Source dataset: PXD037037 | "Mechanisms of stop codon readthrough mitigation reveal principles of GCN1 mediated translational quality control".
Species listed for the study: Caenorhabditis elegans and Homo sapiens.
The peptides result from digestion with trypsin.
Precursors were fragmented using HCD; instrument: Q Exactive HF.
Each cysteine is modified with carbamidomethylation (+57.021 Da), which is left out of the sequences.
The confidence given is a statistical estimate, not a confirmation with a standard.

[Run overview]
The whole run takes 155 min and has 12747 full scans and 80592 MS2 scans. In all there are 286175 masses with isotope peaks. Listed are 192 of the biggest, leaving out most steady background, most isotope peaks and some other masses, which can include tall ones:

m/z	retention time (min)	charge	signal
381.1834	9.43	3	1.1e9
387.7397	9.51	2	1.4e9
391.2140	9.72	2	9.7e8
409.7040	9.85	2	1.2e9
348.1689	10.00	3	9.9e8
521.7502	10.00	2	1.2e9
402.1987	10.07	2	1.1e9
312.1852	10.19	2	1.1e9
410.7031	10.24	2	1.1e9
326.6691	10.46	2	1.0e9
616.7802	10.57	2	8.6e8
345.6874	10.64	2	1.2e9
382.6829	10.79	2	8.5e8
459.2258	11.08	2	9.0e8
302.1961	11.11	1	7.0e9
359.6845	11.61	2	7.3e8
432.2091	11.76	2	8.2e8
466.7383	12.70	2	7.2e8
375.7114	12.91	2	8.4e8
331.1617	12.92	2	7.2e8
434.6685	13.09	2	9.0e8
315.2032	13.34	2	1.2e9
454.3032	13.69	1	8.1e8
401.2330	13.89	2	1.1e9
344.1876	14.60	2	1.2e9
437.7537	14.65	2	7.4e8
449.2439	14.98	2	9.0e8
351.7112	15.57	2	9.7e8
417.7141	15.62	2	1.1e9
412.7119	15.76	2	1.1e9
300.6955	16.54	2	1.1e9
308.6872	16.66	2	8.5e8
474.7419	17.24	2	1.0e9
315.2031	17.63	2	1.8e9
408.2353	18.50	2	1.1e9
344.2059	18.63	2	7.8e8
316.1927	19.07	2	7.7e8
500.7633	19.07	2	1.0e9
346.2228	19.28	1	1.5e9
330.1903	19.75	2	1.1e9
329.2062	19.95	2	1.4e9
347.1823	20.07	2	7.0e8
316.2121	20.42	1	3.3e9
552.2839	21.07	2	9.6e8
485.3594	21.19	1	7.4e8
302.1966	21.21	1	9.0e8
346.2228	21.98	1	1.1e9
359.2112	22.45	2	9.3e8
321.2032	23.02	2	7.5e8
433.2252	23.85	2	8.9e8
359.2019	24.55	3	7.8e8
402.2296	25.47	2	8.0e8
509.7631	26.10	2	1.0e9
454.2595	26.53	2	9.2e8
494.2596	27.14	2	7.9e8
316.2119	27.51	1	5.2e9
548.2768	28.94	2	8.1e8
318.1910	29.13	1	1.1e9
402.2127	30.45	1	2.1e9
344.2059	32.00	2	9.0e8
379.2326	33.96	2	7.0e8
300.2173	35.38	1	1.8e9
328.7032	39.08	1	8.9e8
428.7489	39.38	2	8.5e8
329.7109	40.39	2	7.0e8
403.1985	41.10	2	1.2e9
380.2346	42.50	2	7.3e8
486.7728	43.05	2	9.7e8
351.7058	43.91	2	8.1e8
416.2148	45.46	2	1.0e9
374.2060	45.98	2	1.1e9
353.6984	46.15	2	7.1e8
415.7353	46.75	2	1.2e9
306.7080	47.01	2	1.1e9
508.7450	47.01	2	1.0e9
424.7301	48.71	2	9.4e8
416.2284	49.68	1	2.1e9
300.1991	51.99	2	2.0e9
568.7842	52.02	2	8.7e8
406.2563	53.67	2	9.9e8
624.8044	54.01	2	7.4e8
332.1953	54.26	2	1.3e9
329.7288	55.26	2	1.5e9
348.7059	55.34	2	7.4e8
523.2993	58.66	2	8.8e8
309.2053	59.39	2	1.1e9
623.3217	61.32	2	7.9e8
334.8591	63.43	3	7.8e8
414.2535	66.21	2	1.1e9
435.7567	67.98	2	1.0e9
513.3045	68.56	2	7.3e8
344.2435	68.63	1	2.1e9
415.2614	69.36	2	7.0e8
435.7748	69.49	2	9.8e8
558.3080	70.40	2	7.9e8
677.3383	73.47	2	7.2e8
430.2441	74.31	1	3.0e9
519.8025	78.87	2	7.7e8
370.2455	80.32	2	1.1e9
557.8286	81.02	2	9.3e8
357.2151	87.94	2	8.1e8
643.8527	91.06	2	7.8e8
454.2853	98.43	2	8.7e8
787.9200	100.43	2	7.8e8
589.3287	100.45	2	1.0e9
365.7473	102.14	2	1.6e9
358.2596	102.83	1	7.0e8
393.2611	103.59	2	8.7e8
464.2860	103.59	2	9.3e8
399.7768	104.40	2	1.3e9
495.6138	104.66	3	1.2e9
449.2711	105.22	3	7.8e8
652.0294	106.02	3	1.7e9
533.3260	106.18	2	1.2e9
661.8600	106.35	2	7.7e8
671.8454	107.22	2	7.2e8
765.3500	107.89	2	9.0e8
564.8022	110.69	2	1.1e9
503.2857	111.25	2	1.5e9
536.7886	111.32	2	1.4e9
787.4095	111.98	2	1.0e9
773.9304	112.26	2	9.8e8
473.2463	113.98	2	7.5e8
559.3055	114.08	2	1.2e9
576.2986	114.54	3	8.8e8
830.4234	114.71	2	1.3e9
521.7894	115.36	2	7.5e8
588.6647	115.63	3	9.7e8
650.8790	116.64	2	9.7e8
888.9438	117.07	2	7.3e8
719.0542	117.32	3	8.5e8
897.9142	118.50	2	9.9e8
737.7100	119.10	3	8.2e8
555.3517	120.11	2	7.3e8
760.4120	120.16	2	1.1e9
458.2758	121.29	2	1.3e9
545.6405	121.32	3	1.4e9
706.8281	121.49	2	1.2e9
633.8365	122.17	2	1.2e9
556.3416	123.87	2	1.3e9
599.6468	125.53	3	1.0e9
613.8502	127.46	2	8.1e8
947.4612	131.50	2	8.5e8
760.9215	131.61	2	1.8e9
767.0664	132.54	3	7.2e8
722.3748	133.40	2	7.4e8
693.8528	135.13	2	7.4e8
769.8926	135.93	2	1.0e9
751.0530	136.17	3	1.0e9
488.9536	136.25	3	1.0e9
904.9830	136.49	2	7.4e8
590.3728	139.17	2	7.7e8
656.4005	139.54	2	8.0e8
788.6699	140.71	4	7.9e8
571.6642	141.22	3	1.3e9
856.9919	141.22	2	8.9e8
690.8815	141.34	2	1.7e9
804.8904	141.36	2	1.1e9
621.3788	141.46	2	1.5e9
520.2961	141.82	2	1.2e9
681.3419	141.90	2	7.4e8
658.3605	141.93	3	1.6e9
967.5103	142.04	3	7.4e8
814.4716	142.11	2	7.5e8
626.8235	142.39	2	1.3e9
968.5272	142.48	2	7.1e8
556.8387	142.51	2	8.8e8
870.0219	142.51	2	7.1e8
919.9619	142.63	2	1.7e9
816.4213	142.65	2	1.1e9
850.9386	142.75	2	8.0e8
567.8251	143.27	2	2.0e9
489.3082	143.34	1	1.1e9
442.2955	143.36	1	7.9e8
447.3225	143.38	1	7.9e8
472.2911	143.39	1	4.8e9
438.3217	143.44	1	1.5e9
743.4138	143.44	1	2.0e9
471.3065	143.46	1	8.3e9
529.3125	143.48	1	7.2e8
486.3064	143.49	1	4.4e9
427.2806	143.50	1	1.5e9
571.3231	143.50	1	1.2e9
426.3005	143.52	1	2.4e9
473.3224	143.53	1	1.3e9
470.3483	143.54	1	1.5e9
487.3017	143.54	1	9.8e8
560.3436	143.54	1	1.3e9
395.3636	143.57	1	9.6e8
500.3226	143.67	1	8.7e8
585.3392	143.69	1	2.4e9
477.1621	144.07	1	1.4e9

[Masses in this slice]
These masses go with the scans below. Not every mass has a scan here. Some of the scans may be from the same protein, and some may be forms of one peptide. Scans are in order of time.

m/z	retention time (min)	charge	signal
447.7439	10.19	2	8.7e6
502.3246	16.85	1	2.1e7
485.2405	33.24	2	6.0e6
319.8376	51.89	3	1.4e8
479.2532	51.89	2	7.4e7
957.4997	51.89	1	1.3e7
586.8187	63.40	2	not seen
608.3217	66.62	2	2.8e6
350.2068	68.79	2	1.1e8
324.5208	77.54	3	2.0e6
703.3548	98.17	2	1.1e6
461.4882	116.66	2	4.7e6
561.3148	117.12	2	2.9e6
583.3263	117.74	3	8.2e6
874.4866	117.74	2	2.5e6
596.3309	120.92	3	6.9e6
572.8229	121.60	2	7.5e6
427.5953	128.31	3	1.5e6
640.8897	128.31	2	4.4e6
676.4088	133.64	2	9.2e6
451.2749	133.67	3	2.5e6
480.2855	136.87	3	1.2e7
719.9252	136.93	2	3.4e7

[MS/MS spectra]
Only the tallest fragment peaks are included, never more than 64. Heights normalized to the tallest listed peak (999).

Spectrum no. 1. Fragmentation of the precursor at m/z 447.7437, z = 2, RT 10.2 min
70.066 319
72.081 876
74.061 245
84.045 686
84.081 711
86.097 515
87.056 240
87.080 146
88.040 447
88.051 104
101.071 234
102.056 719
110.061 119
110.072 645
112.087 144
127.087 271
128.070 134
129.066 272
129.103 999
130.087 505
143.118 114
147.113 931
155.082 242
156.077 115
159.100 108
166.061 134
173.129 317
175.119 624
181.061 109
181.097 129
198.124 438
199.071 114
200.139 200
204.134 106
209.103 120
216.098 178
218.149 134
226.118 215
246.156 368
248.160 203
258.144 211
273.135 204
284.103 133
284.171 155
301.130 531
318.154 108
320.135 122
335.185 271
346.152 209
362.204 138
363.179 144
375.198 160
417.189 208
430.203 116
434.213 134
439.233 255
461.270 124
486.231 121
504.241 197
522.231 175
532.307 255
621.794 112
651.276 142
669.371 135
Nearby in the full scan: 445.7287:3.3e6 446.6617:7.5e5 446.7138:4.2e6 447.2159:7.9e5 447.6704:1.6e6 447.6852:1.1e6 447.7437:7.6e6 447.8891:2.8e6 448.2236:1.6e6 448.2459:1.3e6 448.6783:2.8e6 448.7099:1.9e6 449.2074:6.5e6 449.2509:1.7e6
Ranking:
  (+26.02)-QAHAVNTK (0.85)
Protein: Large ribosomal subunit protein uL4 (rpl-4, O02056)
Interpreted peaks:
* 72.081 = immonium V
* 74.061 = immonium T
* 84.045 = immonium Q-NH3
* 84.081 = immonium K-NH3
* 87.056 = immonium N
* 101.071 = immonium Q
* 110.072 = immonium H
* 127.087 = a1
* 129.103 = y1-H2O
* 130.087 = y1-NH3
* 147.113 = y1
* 155.082 = b1
* 198.124 = a2
* 226.118 = b2
* 248.160 = y2
* 258.144 = b5-H2O++
* 335.185 = y6++
* 346.152 = b3-NH3
* 362.204 = y3
* 363.179 = b3
* 417.189 = b4-NH3
* 434.213 = b4
* 439.233 = parent-NH3++
* 461.270 = y4
* 532.307 = y5
* 669.371 = y6

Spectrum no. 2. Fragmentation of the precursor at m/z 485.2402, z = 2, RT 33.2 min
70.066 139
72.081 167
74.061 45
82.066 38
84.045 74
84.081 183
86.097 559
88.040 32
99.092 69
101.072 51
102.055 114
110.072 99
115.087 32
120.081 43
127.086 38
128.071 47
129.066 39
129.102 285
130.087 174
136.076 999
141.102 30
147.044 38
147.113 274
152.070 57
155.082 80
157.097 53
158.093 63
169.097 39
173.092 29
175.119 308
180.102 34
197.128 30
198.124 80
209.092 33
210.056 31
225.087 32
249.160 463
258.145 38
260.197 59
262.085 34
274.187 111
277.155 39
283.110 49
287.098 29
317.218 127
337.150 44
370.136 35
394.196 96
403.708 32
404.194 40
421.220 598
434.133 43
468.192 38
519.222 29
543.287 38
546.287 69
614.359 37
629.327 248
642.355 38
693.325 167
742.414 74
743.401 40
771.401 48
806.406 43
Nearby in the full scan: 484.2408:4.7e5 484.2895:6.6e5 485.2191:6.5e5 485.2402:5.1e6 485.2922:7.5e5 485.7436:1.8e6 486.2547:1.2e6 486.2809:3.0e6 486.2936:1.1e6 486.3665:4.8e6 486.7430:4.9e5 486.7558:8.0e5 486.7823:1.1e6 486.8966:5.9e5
Ranking:
  YIM(+15.99)NDGIK (0.99)
Protein: Probable glutamine--tRNA ligase (qars-1, O62431)
Interpreted peaks:
* 84.081 = immonium K-NH3
* 86.097 = immonium L/I
* 88.040 = immonium D
* 129.102 = y1-H2O
* 130.087 = y1-NH3
* 136.076 = immonium Y
* 147.113 = y1
* 249.160 = a2
* 260.197 = y2
* 262.085 = internal-M(+15.99)N
* 277.155 = b2
* 287.098 = internal-NDG
* 317.218 = y3
* 403.708 = y7++
* 434.133 = internal-M(+15.99)NDG
* 546.287 = y5
* 629.327 = y6-CH4SO
* 693.325 = y6
* 742.414 = y7-CH4SO
* 806.406 = y7

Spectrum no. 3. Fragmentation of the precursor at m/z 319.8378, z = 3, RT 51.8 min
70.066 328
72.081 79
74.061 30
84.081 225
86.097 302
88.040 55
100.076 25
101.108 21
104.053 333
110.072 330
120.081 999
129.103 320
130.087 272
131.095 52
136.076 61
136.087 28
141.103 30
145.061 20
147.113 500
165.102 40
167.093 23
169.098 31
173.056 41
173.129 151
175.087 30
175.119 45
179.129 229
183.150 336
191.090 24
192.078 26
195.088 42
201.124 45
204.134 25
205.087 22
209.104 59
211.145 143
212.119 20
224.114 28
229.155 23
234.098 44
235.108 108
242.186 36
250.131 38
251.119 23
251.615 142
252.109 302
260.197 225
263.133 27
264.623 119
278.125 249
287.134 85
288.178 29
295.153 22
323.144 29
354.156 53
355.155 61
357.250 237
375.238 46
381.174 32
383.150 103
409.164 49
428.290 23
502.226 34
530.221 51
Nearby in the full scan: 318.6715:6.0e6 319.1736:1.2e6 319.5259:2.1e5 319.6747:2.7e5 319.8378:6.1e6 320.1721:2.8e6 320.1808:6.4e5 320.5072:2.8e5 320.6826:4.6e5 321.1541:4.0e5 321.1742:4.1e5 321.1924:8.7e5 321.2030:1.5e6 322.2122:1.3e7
Ranking:
  GGHMFAPLK (0.99)
Protein: Large ribosomal subunit protein uL4 (rpl-4, O02056)
Interpreted peaks:
* 70.066 = immonium P
* 74.061 = y1++
* 84.081 = immonium K-NH3
* 86.097 = immonium L/I
* 101.108 = immonium K
* 104.053 = immonium M
* 110.072 = immonium H
* 120.081 = immonium F
* 129.103 = y1-H2O
* 130.087 = y1-NH3
* 141.103 = internal-AP-CO
* 147.113 = y1
* 167.093 = internal-GH-CO
* 169.098 = internal-AP
* 179.129 = y3++
* 183.150 = internal-PL-CO
* 192.078 = b4++
* 195.088 = internal-GH
* 211.145 = internal-PL
* 224.114 = a3
* 234.098 = b3-H2O
* 242.186 = y2-H2O
* 252.109 = b3
* 260.197 = y2
* 288.178 = y5++
* 355.155 = a4
* 357.250 = y3
* 383.150 = b4
* 428.290 = y4
* 502.226 = a5
* 530.221 = b5

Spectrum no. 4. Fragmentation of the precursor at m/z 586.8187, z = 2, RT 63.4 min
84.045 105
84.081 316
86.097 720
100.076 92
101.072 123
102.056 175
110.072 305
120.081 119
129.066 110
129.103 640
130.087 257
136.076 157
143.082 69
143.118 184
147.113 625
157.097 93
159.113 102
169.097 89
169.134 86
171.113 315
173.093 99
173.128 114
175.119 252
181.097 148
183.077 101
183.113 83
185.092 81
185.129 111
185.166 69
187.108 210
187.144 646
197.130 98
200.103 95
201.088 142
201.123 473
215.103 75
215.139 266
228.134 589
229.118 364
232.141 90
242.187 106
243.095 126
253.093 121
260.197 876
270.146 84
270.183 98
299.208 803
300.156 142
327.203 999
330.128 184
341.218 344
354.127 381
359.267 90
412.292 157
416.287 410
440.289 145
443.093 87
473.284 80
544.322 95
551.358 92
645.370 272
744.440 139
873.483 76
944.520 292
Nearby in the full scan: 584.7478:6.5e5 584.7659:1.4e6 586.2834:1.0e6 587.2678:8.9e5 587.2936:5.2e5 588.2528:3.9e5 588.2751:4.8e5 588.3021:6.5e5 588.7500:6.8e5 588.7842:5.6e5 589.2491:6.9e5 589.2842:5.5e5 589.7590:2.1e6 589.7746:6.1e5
Ranking:
  VEAEVTALGQR (0.99)
Protein: Protein CASP (ceh-44, Q8IA98)
Interpreted peaks:
* 84.045 = immonium E-H2O
* 86.097 = immonium L/I
* 101.072 = immonium Q
* 102.056 = immonium E
* 175.119 = y1
* 201.123 = a2
* 229.118 = b2
* 300.156 = b3
* 473.284 = y4
* 544.322 = y5
* 645.370 = y6
* 744.440 = y7
* 873.483 = y8
* 944.520 = y9

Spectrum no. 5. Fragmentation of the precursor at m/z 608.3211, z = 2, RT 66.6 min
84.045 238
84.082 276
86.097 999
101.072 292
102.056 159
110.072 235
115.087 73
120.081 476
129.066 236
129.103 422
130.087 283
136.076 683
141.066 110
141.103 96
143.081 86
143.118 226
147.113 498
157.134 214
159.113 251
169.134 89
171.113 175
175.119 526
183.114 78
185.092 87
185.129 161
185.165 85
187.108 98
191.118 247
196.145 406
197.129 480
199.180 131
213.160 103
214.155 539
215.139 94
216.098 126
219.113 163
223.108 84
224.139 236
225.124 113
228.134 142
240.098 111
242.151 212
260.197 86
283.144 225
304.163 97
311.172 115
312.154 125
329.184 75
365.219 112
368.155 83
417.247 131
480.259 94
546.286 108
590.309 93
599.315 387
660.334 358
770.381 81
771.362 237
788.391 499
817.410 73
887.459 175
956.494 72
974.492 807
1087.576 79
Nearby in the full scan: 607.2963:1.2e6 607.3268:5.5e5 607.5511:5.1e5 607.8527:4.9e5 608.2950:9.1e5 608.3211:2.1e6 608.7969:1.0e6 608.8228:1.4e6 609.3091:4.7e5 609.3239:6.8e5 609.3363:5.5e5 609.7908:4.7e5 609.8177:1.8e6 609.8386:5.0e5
Ranking:
  QLSVQNEIER (0.99)
Protein: Protein CASP (ceh-44, Q8IA98)
Interpreted peaks:
* 84.045 = immonium E-H2O
* 86.097 = immonium L/I
* 101.072 = a1
* 102.056 = immonium E
* 159.113 = internal-SV-CO
* 175.119 = y1
* 187.108 = internal-SV
* 214.155 = a2
* 224.139 = b2-H2O
* 225.124 = b2-NH3
* 228.134 = internal-VQ
* 242.151 = b2
* 304.163 = y2
* 311.172 = b3-H2O
* 312.154 = b3-NH3
* 329.184 = b3
* 417.247 = y3
* 546.286 = y4
* 599.315 = parent-H2O++
* 660.334 = y5
* 770.381 = y6-H2O
* 771.362 = y6-NH3
* 788.391 = y6
* 887.459 = y7
* 974.492 = y8
* 1087.576 = y9

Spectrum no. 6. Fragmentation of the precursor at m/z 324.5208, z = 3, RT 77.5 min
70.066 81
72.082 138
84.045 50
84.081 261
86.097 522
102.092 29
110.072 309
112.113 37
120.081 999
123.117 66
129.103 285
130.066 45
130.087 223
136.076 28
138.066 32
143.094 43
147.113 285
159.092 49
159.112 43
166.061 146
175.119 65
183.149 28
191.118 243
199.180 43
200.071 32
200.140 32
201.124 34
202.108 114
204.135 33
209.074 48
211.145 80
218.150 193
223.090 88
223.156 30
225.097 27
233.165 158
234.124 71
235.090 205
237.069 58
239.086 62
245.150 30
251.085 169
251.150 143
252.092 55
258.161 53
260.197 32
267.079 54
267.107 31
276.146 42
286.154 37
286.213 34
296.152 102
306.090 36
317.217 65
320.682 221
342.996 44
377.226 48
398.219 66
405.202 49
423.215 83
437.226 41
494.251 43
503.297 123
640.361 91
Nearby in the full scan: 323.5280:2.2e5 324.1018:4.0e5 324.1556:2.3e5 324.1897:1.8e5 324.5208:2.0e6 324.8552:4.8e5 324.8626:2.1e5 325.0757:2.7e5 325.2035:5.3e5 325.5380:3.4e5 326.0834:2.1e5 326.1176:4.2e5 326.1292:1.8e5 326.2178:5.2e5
Ranking:
  AFIHWVAK (0.99)
Protein: Probable glutamine--tRNA ligase (qars-1, O62431)
Interpreted peaks:
* 72.082 = immonium V
* 84.081 = immonium K-NH3
* 86.097 = immonium L/I
* 110.072 = immonium H
* 120.081 = immonium F
* 129.103 = y1-H2O
* 130.087 = y1-NH3
* 147.113 = y1
* 159.092 = immonium W
* 159.112 = y3++
* 191.118 = a2
* 200.140 = y2-H2O
* 201.124 = y2-NH3
* 218.150 = y2
* 223.156 = internal-IH-CO
* 251.150 = internal-IH
* 258.161 = internal-WV-CO
* 286.154 = internal-WV
* 317.217 = y3
* 320.682 = y5++
* 377.226 = y6++
* 398.219 = internal-FIH
* 423.215 = internal-HWV
* 437.226 = internal-IHW
* 494.251 = internal-HWVA
* 503.297 = y4
* 640.361 = y5

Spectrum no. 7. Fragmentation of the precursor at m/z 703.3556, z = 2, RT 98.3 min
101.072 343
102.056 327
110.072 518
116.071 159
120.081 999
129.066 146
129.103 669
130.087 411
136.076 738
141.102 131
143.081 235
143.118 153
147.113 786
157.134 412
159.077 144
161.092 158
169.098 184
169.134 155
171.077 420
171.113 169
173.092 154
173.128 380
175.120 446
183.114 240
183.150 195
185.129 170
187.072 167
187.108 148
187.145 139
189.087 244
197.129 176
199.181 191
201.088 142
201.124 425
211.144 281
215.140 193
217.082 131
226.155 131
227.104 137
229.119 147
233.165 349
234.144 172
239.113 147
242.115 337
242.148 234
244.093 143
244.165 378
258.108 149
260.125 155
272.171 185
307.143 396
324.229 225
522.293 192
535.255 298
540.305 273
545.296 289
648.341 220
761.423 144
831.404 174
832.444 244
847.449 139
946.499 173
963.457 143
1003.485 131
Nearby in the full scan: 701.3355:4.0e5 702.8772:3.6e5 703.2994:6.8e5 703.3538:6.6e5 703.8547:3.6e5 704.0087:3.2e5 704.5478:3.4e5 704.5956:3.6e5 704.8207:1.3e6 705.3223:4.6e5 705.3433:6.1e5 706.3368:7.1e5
Ranking:
  STAAENALIDICK (0.99)
Protein: Protein CASP (ceh-44, Q8IA98)
Interpreted peaks:
* 102.056 = immonium E
* 129.103 = y1-H2O
* 130.087 = y1-NH3
* 147.113 = y1
* 161.092 = a2
* 171.077 = b2-H2O
* 189.087 = b2
* 242.115 = b3-H2O
* 260.125 = b3
* 307.143 = y2
* 535.255 = y4
* 648.341 = y5
* 761.423 = y6
* 946.499 = y8

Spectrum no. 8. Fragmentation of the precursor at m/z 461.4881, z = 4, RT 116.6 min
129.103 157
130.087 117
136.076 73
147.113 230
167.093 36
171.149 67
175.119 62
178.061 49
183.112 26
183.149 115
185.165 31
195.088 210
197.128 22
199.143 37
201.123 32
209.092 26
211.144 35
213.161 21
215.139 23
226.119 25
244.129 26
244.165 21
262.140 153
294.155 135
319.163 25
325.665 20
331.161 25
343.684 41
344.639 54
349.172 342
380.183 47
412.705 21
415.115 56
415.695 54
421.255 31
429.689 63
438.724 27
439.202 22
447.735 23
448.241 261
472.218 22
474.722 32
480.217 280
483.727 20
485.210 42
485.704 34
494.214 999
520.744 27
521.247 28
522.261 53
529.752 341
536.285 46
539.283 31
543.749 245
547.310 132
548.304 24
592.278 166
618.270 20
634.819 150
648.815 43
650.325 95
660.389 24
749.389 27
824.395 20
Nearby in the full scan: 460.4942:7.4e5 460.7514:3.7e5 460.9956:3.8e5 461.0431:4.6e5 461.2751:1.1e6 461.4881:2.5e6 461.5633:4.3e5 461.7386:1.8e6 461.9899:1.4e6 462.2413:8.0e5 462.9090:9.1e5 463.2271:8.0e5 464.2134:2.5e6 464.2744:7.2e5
Ranking:
  GHVIDQVAEVPLVVSDK plus a calcium ion in place of two protons (+37.947 Da), site not determined (0.90)
Protein: Large ribosomal subunit protein uL4 (rpl-4, O02056)
Interpreted peaks:
* 129.103 = y1-H2O
* 130.087 = y1-NH3
* 147.113 = y1
* 167.093 = a2
* 171.149 = internal-VV-CO
* 183.149 = internal-PL-CO
* 185.165 = internal-VI-CO
* 195.088 = b2
* 197.128 = internal-VP
* 199.143 = internal-VV
* 211.144 = internal-PL
* 213.161 = internal-VI
* 244.129 = y2-H2O
* 262.140 = y2
* 294.155 = b3
* 325.665 = b6++
* 331.161 = y3-H2O
* 349.172 = y3
* 448.241 = y4
* 485.210 = b9-H2O++
* 485.704 = b9-NH3++
* 494.214 = b9++
* 522.261 = b5
* 543.749 = b10++
* 547.310 = y5
* 592.278 = b11++
* 648.815 = b12++
* 650.325 = b6
* 660.389 = y6
* 749.389 = b7

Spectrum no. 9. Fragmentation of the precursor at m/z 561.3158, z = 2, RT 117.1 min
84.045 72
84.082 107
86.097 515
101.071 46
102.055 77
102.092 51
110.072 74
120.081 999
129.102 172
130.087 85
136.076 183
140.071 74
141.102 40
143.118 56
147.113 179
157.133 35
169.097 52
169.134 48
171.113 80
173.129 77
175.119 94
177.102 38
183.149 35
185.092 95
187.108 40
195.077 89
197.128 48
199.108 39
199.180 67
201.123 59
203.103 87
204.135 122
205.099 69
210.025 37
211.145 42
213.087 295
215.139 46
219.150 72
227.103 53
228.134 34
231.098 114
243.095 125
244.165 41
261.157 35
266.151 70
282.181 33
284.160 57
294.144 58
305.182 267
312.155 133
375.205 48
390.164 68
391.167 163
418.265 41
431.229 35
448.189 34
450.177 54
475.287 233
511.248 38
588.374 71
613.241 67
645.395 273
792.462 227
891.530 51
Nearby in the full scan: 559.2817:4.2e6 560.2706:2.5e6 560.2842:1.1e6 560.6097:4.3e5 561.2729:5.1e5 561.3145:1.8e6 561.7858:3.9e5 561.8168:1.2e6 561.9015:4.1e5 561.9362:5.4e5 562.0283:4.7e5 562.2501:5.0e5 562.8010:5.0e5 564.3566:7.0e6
Ranking:
  ETVFGIGLTGK (0.99)
Protein: TRYpsin-like protease (try-16, O62231)
Interpreted peaks:
* 84.045 = immonium E-H2O
* 84.082 = immonium K-NH3
* 86.097 = immonium L/I
* 102.055 = a1
* 120.081 = immonium F
* 129.102 = y1-H2O
* 130.087 = y1-NH3
* 143.118 = internal-GI-CO
* 147.113 = y1
* 171.113 = internal-GI
* 173.129 = internal-TV-CO
* 177.102 = internal-FG-CO
* 187.108 = y2-NH3
* 197.128 = internal-LT-H2O
* 201.123 = internal-TV
* 203.103 = a2
* 204.135 = y2
* 205.099 = internal-FG
* 213.087 = b2-H2O
* 215.139 = internal-LT
* 228.134 = internal-GIG
* 231.098 = b2
* 305.182 = y3
* 312.155 = b3-H2O
* 375.205 = internal-FGIG
* 418.265 = y4
* 475.287 = y5
* 588.374 = y6
* 645.395 = y7
* 792.462 = y8
* 891.530 = y9

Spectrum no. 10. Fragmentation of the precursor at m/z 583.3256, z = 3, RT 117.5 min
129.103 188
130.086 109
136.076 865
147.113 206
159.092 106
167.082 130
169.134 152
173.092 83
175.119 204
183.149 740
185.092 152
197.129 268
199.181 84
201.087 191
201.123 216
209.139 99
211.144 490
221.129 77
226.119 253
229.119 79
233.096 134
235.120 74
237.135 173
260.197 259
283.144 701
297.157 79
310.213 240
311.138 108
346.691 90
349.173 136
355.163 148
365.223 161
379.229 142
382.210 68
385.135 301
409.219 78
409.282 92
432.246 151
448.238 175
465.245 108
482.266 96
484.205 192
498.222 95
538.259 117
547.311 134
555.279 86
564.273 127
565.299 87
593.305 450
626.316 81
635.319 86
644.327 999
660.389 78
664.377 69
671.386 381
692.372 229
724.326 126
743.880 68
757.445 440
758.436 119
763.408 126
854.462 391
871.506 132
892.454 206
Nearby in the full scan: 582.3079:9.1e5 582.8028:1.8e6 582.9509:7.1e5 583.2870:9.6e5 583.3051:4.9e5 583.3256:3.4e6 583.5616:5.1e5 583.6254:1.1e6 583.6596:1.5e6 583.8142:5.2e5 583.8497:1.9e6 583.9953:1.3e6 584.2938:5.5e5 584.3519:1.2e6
Relative to scan 8, the neutral mass is about 94.97 Da lighter. Recurring here: scan 8's y1, y3, y4, y5 and y6.
Ranking:
  HVIDQVAEVPLVVSDK (0.99)
Protein: Large ribosomal subunit protein uL4 (rpl-4, O02056)
Interpreted peaks:
* 129.103 = y1-H2O
* 130.086 = y1-NH3
* 147.113 = y1
* 209.139 = a2
* 237.135 = b2
* 297.157 = b5++
* 310.213 = internal-VPL
* 346.691 = b6++
* 349.173 = y3
* 379.229 = y7++
* 382.210 = b7++
* 409.282 = internal-VPLV
* 448.238 = y4
* 465.245 = b4
* 547.311 = y5
* 593.305 = b5
* 660.389 = y6
* 664.377 = a6
* 692.372 = b6
* 757.445 = y7
* 763.408 = b7
* 892.454 = b8

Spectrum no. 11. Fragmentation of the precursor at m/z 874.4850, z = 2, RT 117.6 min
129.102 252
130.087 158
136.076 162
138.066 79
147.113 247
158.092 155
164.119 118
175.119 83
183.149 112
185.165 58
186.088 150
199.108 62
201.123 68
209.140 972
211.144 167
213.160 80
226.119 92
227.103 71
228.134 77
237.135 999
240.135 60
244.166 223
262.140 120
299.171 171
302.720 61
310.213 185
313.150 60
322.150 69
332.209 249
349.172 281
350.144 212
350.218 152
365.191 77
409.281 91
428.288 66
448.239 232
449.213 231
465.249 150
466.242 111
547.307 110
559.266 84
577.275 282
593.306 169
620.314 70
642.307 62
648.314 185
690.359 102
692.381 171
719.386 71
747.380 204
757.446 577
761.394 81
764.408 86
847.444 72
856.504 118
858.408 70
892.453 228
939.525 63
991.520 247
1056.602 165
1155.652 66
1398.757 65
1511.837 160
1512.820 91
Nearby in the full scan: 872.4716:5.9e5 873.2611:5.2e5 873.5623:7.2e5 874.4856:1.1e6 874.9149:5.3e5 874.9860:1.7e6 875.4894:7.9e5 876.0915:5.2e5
The same neutral mass as scan 10, in a different charge state and at about the same time. Shared peaks include that scan's b5, b6, b8, y1, y3, y4, y5 and y7.
Ranking:
  HVIDQVAEVPLVVSDK (0.99)
Protein: Large ribosomal subunit protein uL4 (rpl-4, O02056)
Interpreted peaks:
* 129.102 = y1-H2O
* 130.087 = y1-NH3
* 147.113 = y1
* 183.149 = internal-PL-CO
* 185.165 = internal-VI-CO
* 209.140 = a2
* 211.144 = internal-PL
* 213.160 = internal-VI
* 228.134 = internal-QV
* 237.135 = b2
* 262.140 = y2
* 299.171 = internal-QVA
* 310.213 = internal-VPL
* 332.209 = b3-H2O
* 349.172 = y3
* 350.218 = b3
* 409.281 = internal-VPLV
* 448.239 = y4
* 465.249 = b4
* 547.307 = y5
* 593.306 = b5
* 692.381 = b6
* 757.446 = y7
* 856.504 = y8
* 892.453 = b8
* 991.520 = b9
* 1056.602 = y10
* 1155.652 = y11
* 1398.757 = y13
* 1511.837 = y14

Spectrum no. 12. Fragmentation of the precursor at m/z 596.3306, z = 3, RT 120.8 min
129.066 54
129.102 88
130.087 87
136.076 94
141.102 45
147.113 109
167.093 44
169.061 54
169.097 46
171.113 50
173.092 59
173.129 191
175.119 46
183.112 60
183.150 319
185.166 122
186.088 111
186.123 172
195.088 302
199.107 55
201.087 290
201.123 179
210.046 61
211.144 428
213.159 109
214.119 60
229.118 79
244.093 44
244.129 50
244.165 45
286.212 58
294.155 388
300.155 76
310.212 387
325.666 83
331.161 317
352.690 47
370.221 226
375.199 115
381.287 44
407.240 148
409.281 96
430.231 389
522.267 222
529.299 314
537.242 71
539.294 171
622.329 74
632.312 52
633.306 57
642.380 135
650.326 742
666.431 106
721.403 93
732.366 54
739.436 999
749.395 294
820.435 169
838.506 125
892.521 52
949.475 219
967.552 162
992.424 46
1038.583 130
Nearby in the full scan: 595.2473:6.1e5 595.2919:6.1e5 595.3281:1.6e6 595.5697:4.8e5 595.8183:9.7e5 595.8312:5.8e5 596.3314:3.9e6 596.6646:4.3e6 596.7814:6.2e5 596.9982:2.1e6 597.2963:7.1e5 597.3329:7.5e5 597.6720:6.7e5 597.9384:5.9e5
Relative to scan 8, this peptide measures about 55.95 Da lighter. The peaks in common include that scan's b2, b3, b5, b6, b6++, b7 and y1.
Ranking:
  GHVIDQVAEVPLVVSD(-18.01)K (0.70)
  GHVIDQVAEVPLVVS(-18.01)DK (0.20)
Localization is not certain.
Protein: Large ribosomal subunit protein uL4 (rpl-4, O02056)
Interpreted peaks for the leading candidate:
* 129.102 = y1-H2O
* 130.087 = y1-NH3
* 147.113 = y1
* 167.093 = a2
* 171.113 = internal-VA
* 173.092 = internal-AE-CO
* 183.150 = internal-PL-CO
* 185.166 = internal-VI-CO
* 195.088 = b2
* 201.087 = internal-AE
* 201.123 = internal-ID-CO
* 211.144 = internal-PL
* 213.159 = internal-VI
* 229.118 = internal-ID
* 244.093 = internal-DQ
* 244.129 = y2
* 294.155 = b3
* 300.155 = internal-VAE
* 310.212 = internal-VPL
* 325.666 = b6++
* 331.161 = y3
* 370.221 = y7++
* 375.199 = b7++
* 407.240 = b4
* 409.281 = internal-VPLV
* 430.231 = y4
* 522.267 = b5
* 529.299 = y5
* 622.329 = a6
* 632.312 = b6-H2O
* 633.306 = b6-NH3
* 642.380 = y6
* 650.326 = b6
* 721.403 = a7
* 732.366 = b7-NH3
* 739.436 = y7
* 749.395 = b7
* 820.435 = b8
* 838.506 = y8
* 949.475 = b9
* 967.552 = y9
* 1038.583 = y10

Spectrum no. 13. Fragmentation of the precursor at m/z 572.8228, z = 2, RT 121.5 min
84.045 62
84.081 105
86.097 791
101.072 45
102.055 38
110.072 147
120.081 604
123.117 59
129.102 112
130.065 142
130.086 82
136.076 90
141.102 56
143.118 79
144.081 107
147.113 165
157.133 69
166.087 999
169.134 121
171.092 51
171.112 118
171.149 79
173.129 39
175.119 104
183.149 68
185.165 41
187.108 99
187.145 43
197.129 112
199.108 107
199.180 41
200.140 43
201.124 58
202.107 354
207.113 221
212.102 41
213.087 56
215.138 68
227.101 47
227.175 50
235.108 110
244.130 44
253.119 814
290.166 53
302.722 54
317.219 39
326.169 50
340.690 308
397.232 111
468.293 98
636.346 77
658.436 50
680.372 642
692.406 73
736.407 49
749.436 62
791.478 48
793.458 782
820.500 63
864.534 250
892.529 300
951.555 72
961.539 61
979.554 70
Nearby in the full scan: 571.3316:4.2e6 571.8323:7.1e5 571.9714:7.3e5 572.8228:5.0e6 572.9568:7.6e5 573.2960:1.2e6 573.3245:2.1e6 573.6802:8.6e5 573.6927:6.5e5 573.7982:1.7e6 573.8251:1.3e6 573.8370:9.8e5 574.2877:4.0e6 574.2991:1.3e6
Ranking:
  TPIRPDLVSF (0.99)
Protein: Large ribosomal subunit protein uL4 (rpl-4, O02056)
Interpreted peaks:
* 86.097 = immonium L/I
* 120.081 = immonium F
* 166.087 = y1
* 171.112 = a2
* 187.108 = internal-VS
* 199.108 = b2
* 213.087 = internal-PD
* 235.108 = y2-H2O
* 253.119 = y2
* 326.169 = internal-PDL
* 340.690 = b6++
* 397.232 = b7++
* 468.293 = b4
* 680.372 = b6
* 692.406 = internal-PIRPDL
* 793.458 = b7
* 864.534 = a8
* 892.529 = b8
* 961.539 = b9-H2O
* 979.554 = b9

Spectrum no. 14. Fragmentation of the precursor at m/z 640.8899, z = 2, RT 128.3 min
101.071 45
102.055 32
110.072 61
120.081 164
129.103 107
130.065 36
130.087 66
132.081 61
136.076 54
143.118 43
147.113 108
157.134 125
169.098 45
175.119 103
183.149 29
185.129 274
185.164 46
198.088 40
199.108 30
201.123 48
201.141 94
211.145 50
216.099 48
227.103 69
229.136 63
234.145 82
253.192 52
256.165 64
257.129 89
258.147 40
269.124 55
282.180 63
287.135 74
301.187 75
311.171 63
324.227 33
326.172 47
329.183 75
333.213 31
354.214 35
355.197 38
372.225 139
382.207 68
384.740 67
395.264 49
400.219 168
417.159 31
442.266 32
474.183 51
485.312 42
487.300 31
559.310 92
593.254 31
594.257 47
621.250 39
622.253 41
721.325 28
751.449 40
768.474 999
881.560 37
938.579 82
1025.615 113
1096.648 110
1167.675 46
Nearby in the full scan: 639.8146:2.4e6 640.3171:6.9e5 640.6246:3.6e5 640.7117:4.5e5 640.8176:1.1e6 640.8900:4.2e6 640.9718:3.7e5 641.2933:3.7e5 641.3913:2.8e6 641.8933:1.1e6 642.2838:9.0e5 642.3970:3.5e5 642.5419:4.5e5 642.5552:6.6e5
Ranking:
  IAASGIPALLQAR (0.99)
Protein: Large ribosomal subunit protein uL4 (rpl-4, O02056)
Interpreted peaks:
* 101.071 = immonium Q
* 157.134 = a2
* 169.098 = internal-PA
* 175.119 = y1
* 183.149 = internal-IP-CO
* 185.129 = b2
* 198.088 = internal-ASG-H2O
* 211.145 = internal-IP
* 216.099 = internal-ASG
* 256.165 = b3
* 258.147 = internal-SGI
* 282.180 = internal-IPA
* 287.135 = internal-AASG
* 329.183 = internal-ASGI
* 355.197 = internal-SGIP
* 372.225 = a5
* 382.207 = b5-H2O
* 384.740 = y7++
* 395.264 = internal-IPAL
* 400.219 = b5
* 487.300 = y4
* 751.449 = y7-NH3
* 768.474 = y7
* 881.560 = y8
* 938.579 = y9
* 1025.615 = y10
* 1096.648 = y11
* 1167.675 = y12

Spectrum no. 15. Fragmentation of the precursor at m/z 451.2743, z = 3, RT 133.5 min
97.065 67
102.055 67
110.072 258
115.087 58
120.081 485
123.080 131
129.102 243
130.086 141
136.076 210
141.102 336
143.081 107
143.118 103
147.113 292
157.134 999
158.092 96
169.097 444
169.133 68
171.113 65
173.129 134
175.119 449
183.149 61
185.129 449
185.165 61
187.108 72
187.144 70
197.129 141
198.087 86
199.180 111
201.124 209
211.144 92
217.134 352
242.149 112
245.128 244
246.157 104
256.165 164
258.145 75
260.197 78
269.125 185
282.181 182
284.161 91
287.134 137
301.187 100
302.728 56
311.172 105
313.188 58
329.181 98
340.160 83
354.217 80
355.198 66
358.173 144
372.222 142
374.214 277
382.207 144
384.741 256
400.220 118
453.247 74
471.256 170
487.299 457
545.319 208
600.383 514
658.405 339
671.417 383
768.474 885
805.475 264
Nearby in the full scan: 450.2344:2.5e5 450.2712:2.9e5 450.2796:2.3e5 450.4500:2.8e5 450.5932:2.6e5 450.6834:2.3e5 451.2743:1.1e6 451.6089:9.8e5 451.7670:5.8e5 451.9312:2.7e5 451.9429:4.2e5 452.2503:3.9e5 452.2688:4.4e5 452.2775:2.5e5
Compared with scan 14, this peptide measures about 71.04 Da heavier. Recurring here: that scan's y1, y4, y7 and y7++. Moved by the same mass: that scan's b2 to 256.165 (b3 here), b5 to 471.256 (b6 here).
Ranking:
  AIAASGIPALLQAR (0.99)
Protein: Large ribosomal subunit protein uL4 (rpl-4, O02056)
Interpreted peaks:
* 115.087 = internal-AA-CO
* 141.102 = internal-PA-CO
* 143.081 = internal-AA
* 143.118 = internal-GI-CO
* 157.134 = a2
* 158.092 = y1-NH3
* 169.097 = internal-PA
* 171.113 = internal-GI
* 175.119 = y1
* 183.149 = internal-IP-CO
* 185.129 = b2
* 211.144 = internal-IP
* 242.149 = internal-LQ
* 246.157 = y2
* 256.165 = b3
* 258.145 = internal-SGI
* 282.181 = internal-IPA
* 287.134 = internal-AASG
* 313.188 = internal-LQA
* 329.181 = internal-ASGI
* 355.198 = internal-SGIP
* 374.214 = y3
* 384.741 = y7++
* 453.247 = b6-H2O
* 471.256 = b6
* 487.299 = y4
* 600.383 = y5
* 671.417 = y6
* 768.474 = y7

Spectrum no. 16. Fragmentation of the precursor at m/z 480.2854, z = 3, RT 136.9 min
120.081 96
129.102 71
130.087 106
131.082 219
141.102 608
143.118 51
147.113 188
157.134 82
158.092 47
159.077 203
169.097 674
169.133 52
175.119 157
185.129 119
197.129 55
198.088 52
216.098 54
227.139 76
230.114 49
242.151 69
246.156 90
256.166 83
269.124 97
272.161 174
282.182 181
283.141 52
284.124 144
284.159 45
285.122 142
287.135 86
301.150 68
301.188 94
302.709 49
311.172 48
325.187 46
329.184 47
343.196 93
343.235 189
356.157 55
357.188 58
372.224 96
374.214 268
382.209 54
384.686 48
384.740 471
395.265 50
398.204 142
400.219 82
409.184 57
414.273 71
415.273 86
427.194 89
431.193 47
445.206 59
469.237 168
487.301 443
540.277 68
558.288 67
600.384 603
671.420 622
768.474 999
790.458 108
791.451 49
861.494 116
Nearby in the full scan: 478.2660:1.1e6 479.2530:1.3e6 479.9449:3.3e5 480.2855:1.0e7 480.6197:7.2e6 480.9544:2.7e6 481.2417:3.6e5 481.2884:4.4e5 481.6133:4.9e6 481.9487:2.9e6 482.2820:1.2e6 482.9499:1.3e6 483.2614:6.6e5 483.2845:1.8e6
Compared with scan 15, the neutral mass is about 87.03 Da heavier. Shared peaks include scan 15's y1, y2, y3, y4, y5, y6, y7 and y7++. Shifted by that mass: scan 15's b2 to 272.161 (b3 here), b3 to 343.196 (b4 here), b6 to 558.288 (b7 here).
Ranking:
  SAIAASGIPALLQAR (0.99)
Protein: Large ribosomal subunit protein uL4 (rpl-4, O02056)
Interpreted peaks:
* 131.082 = a2
* 141.102 = internal-PA-CO
* 157.134 = internal-AI-CO
* 158.092 = y1-NH3
* 159.077 = b2
* 169.097 = internal-PA
* 175.119 = y1
* 185.129 = internal-AI
* 198.088 = internal-ASG-H2O
* 216.098 = internal-ASG
* 230.114 = internal-AAS
* 242.151 = internal-LQ
* 246.156 = y2
* 256.166 = internal-AIA
* 272.161 = b3
* 282.182 = internal-IPA
* 287.135 = internal-AASG
* 325.187 = b4-H2O
* 329.184 = internal-ASGI
* 343.196 = b4
* 357.188 = y3-NH3
* 374.214 = y3
* 384.740 = y7++
* 395.265 = internal-IPAL
* 487.301 = y4
* 540.277 = b7-H2O
* 558.288 = b7
* 600.384 = y5
* 671.420 = y6
* 768.474 = y7

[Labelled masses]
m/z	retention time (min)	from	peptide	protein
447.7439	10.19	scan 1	(+26.02)-QAHAVNTK	rpl-4
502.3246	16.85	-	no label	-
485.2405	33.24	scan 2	YIM(+15.99)NDGIK	qars-1
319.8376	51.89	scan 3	GGHMFAPLK	rpl-4
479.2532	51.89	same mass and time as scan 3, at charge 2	GGHMFAPLK	rpl-4
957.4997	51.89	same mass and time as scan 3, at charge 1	GGHMFAPLK	rpl-4
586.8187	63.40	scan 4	VEAEVTALGQR	ceh-44
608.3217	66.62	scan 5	QLSVQNEIER	ceh-44
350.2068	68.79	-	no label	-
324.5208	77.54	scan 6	AFIHWVAK	qars-1
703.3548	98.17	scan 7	STAAENALIDICK	ceh-44
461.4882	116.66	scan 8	GHVIDQVAEVPLVVSDK with a calcium ion in place of two protons (+37.947 Da); the site is not settled	rpl-4
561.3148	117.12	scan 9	ETVFGIGLTGK	try-16
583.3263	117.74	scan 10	HVIDQVAEVPLVVSDK	rpl-4
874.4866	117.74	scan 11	HVIDQVAEVPLVVSDK	rpl-4
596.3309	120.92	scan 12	GHVIDQVAEVPLVVSD(-18.01)K (site uncertain)	rpl-4
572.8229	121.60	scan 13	TPIRPDLVSF	rpl-4
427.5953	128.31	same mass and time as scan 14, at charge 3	IAASGIPALLQAR	rpl-4
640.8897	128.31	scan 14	IAASGIPALLQAR	rpl-4
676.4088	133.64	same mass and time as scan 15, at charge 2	AIAASGIPALLQAR	rpl-4
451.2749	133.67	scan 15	AIAASGIPALLQAR	rpl-4
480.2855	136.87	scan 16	SAIAASGIPALLQAR	rpl-4
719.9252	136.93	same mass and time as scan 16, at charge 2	SAIAASGIPALLQAR	rpl-4

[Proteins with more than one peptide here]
- Scans 1, 3, 8, 10, 11, 12, 13, 14, 15 and 16: 8 peptides of Large ribosomal subunit protein uL4 (rpl-4, O02056). These scans cover residues 29-38, 49-56, 97-105 and 125-156 of its 345 residues.
- Scans 2 and 6: 2 peptides of Probable glutamine--tRNA ligase (qars-1, O62431). These scans cover residues 72-79 and 685-692 of its 786 residues.
- Scans 4, 5 and 7: 3 peptides of Protein CASP (ceh-44, Q8IA98). These scans cover residues 20-30, 78-90 and 499-508 of its 621 residues.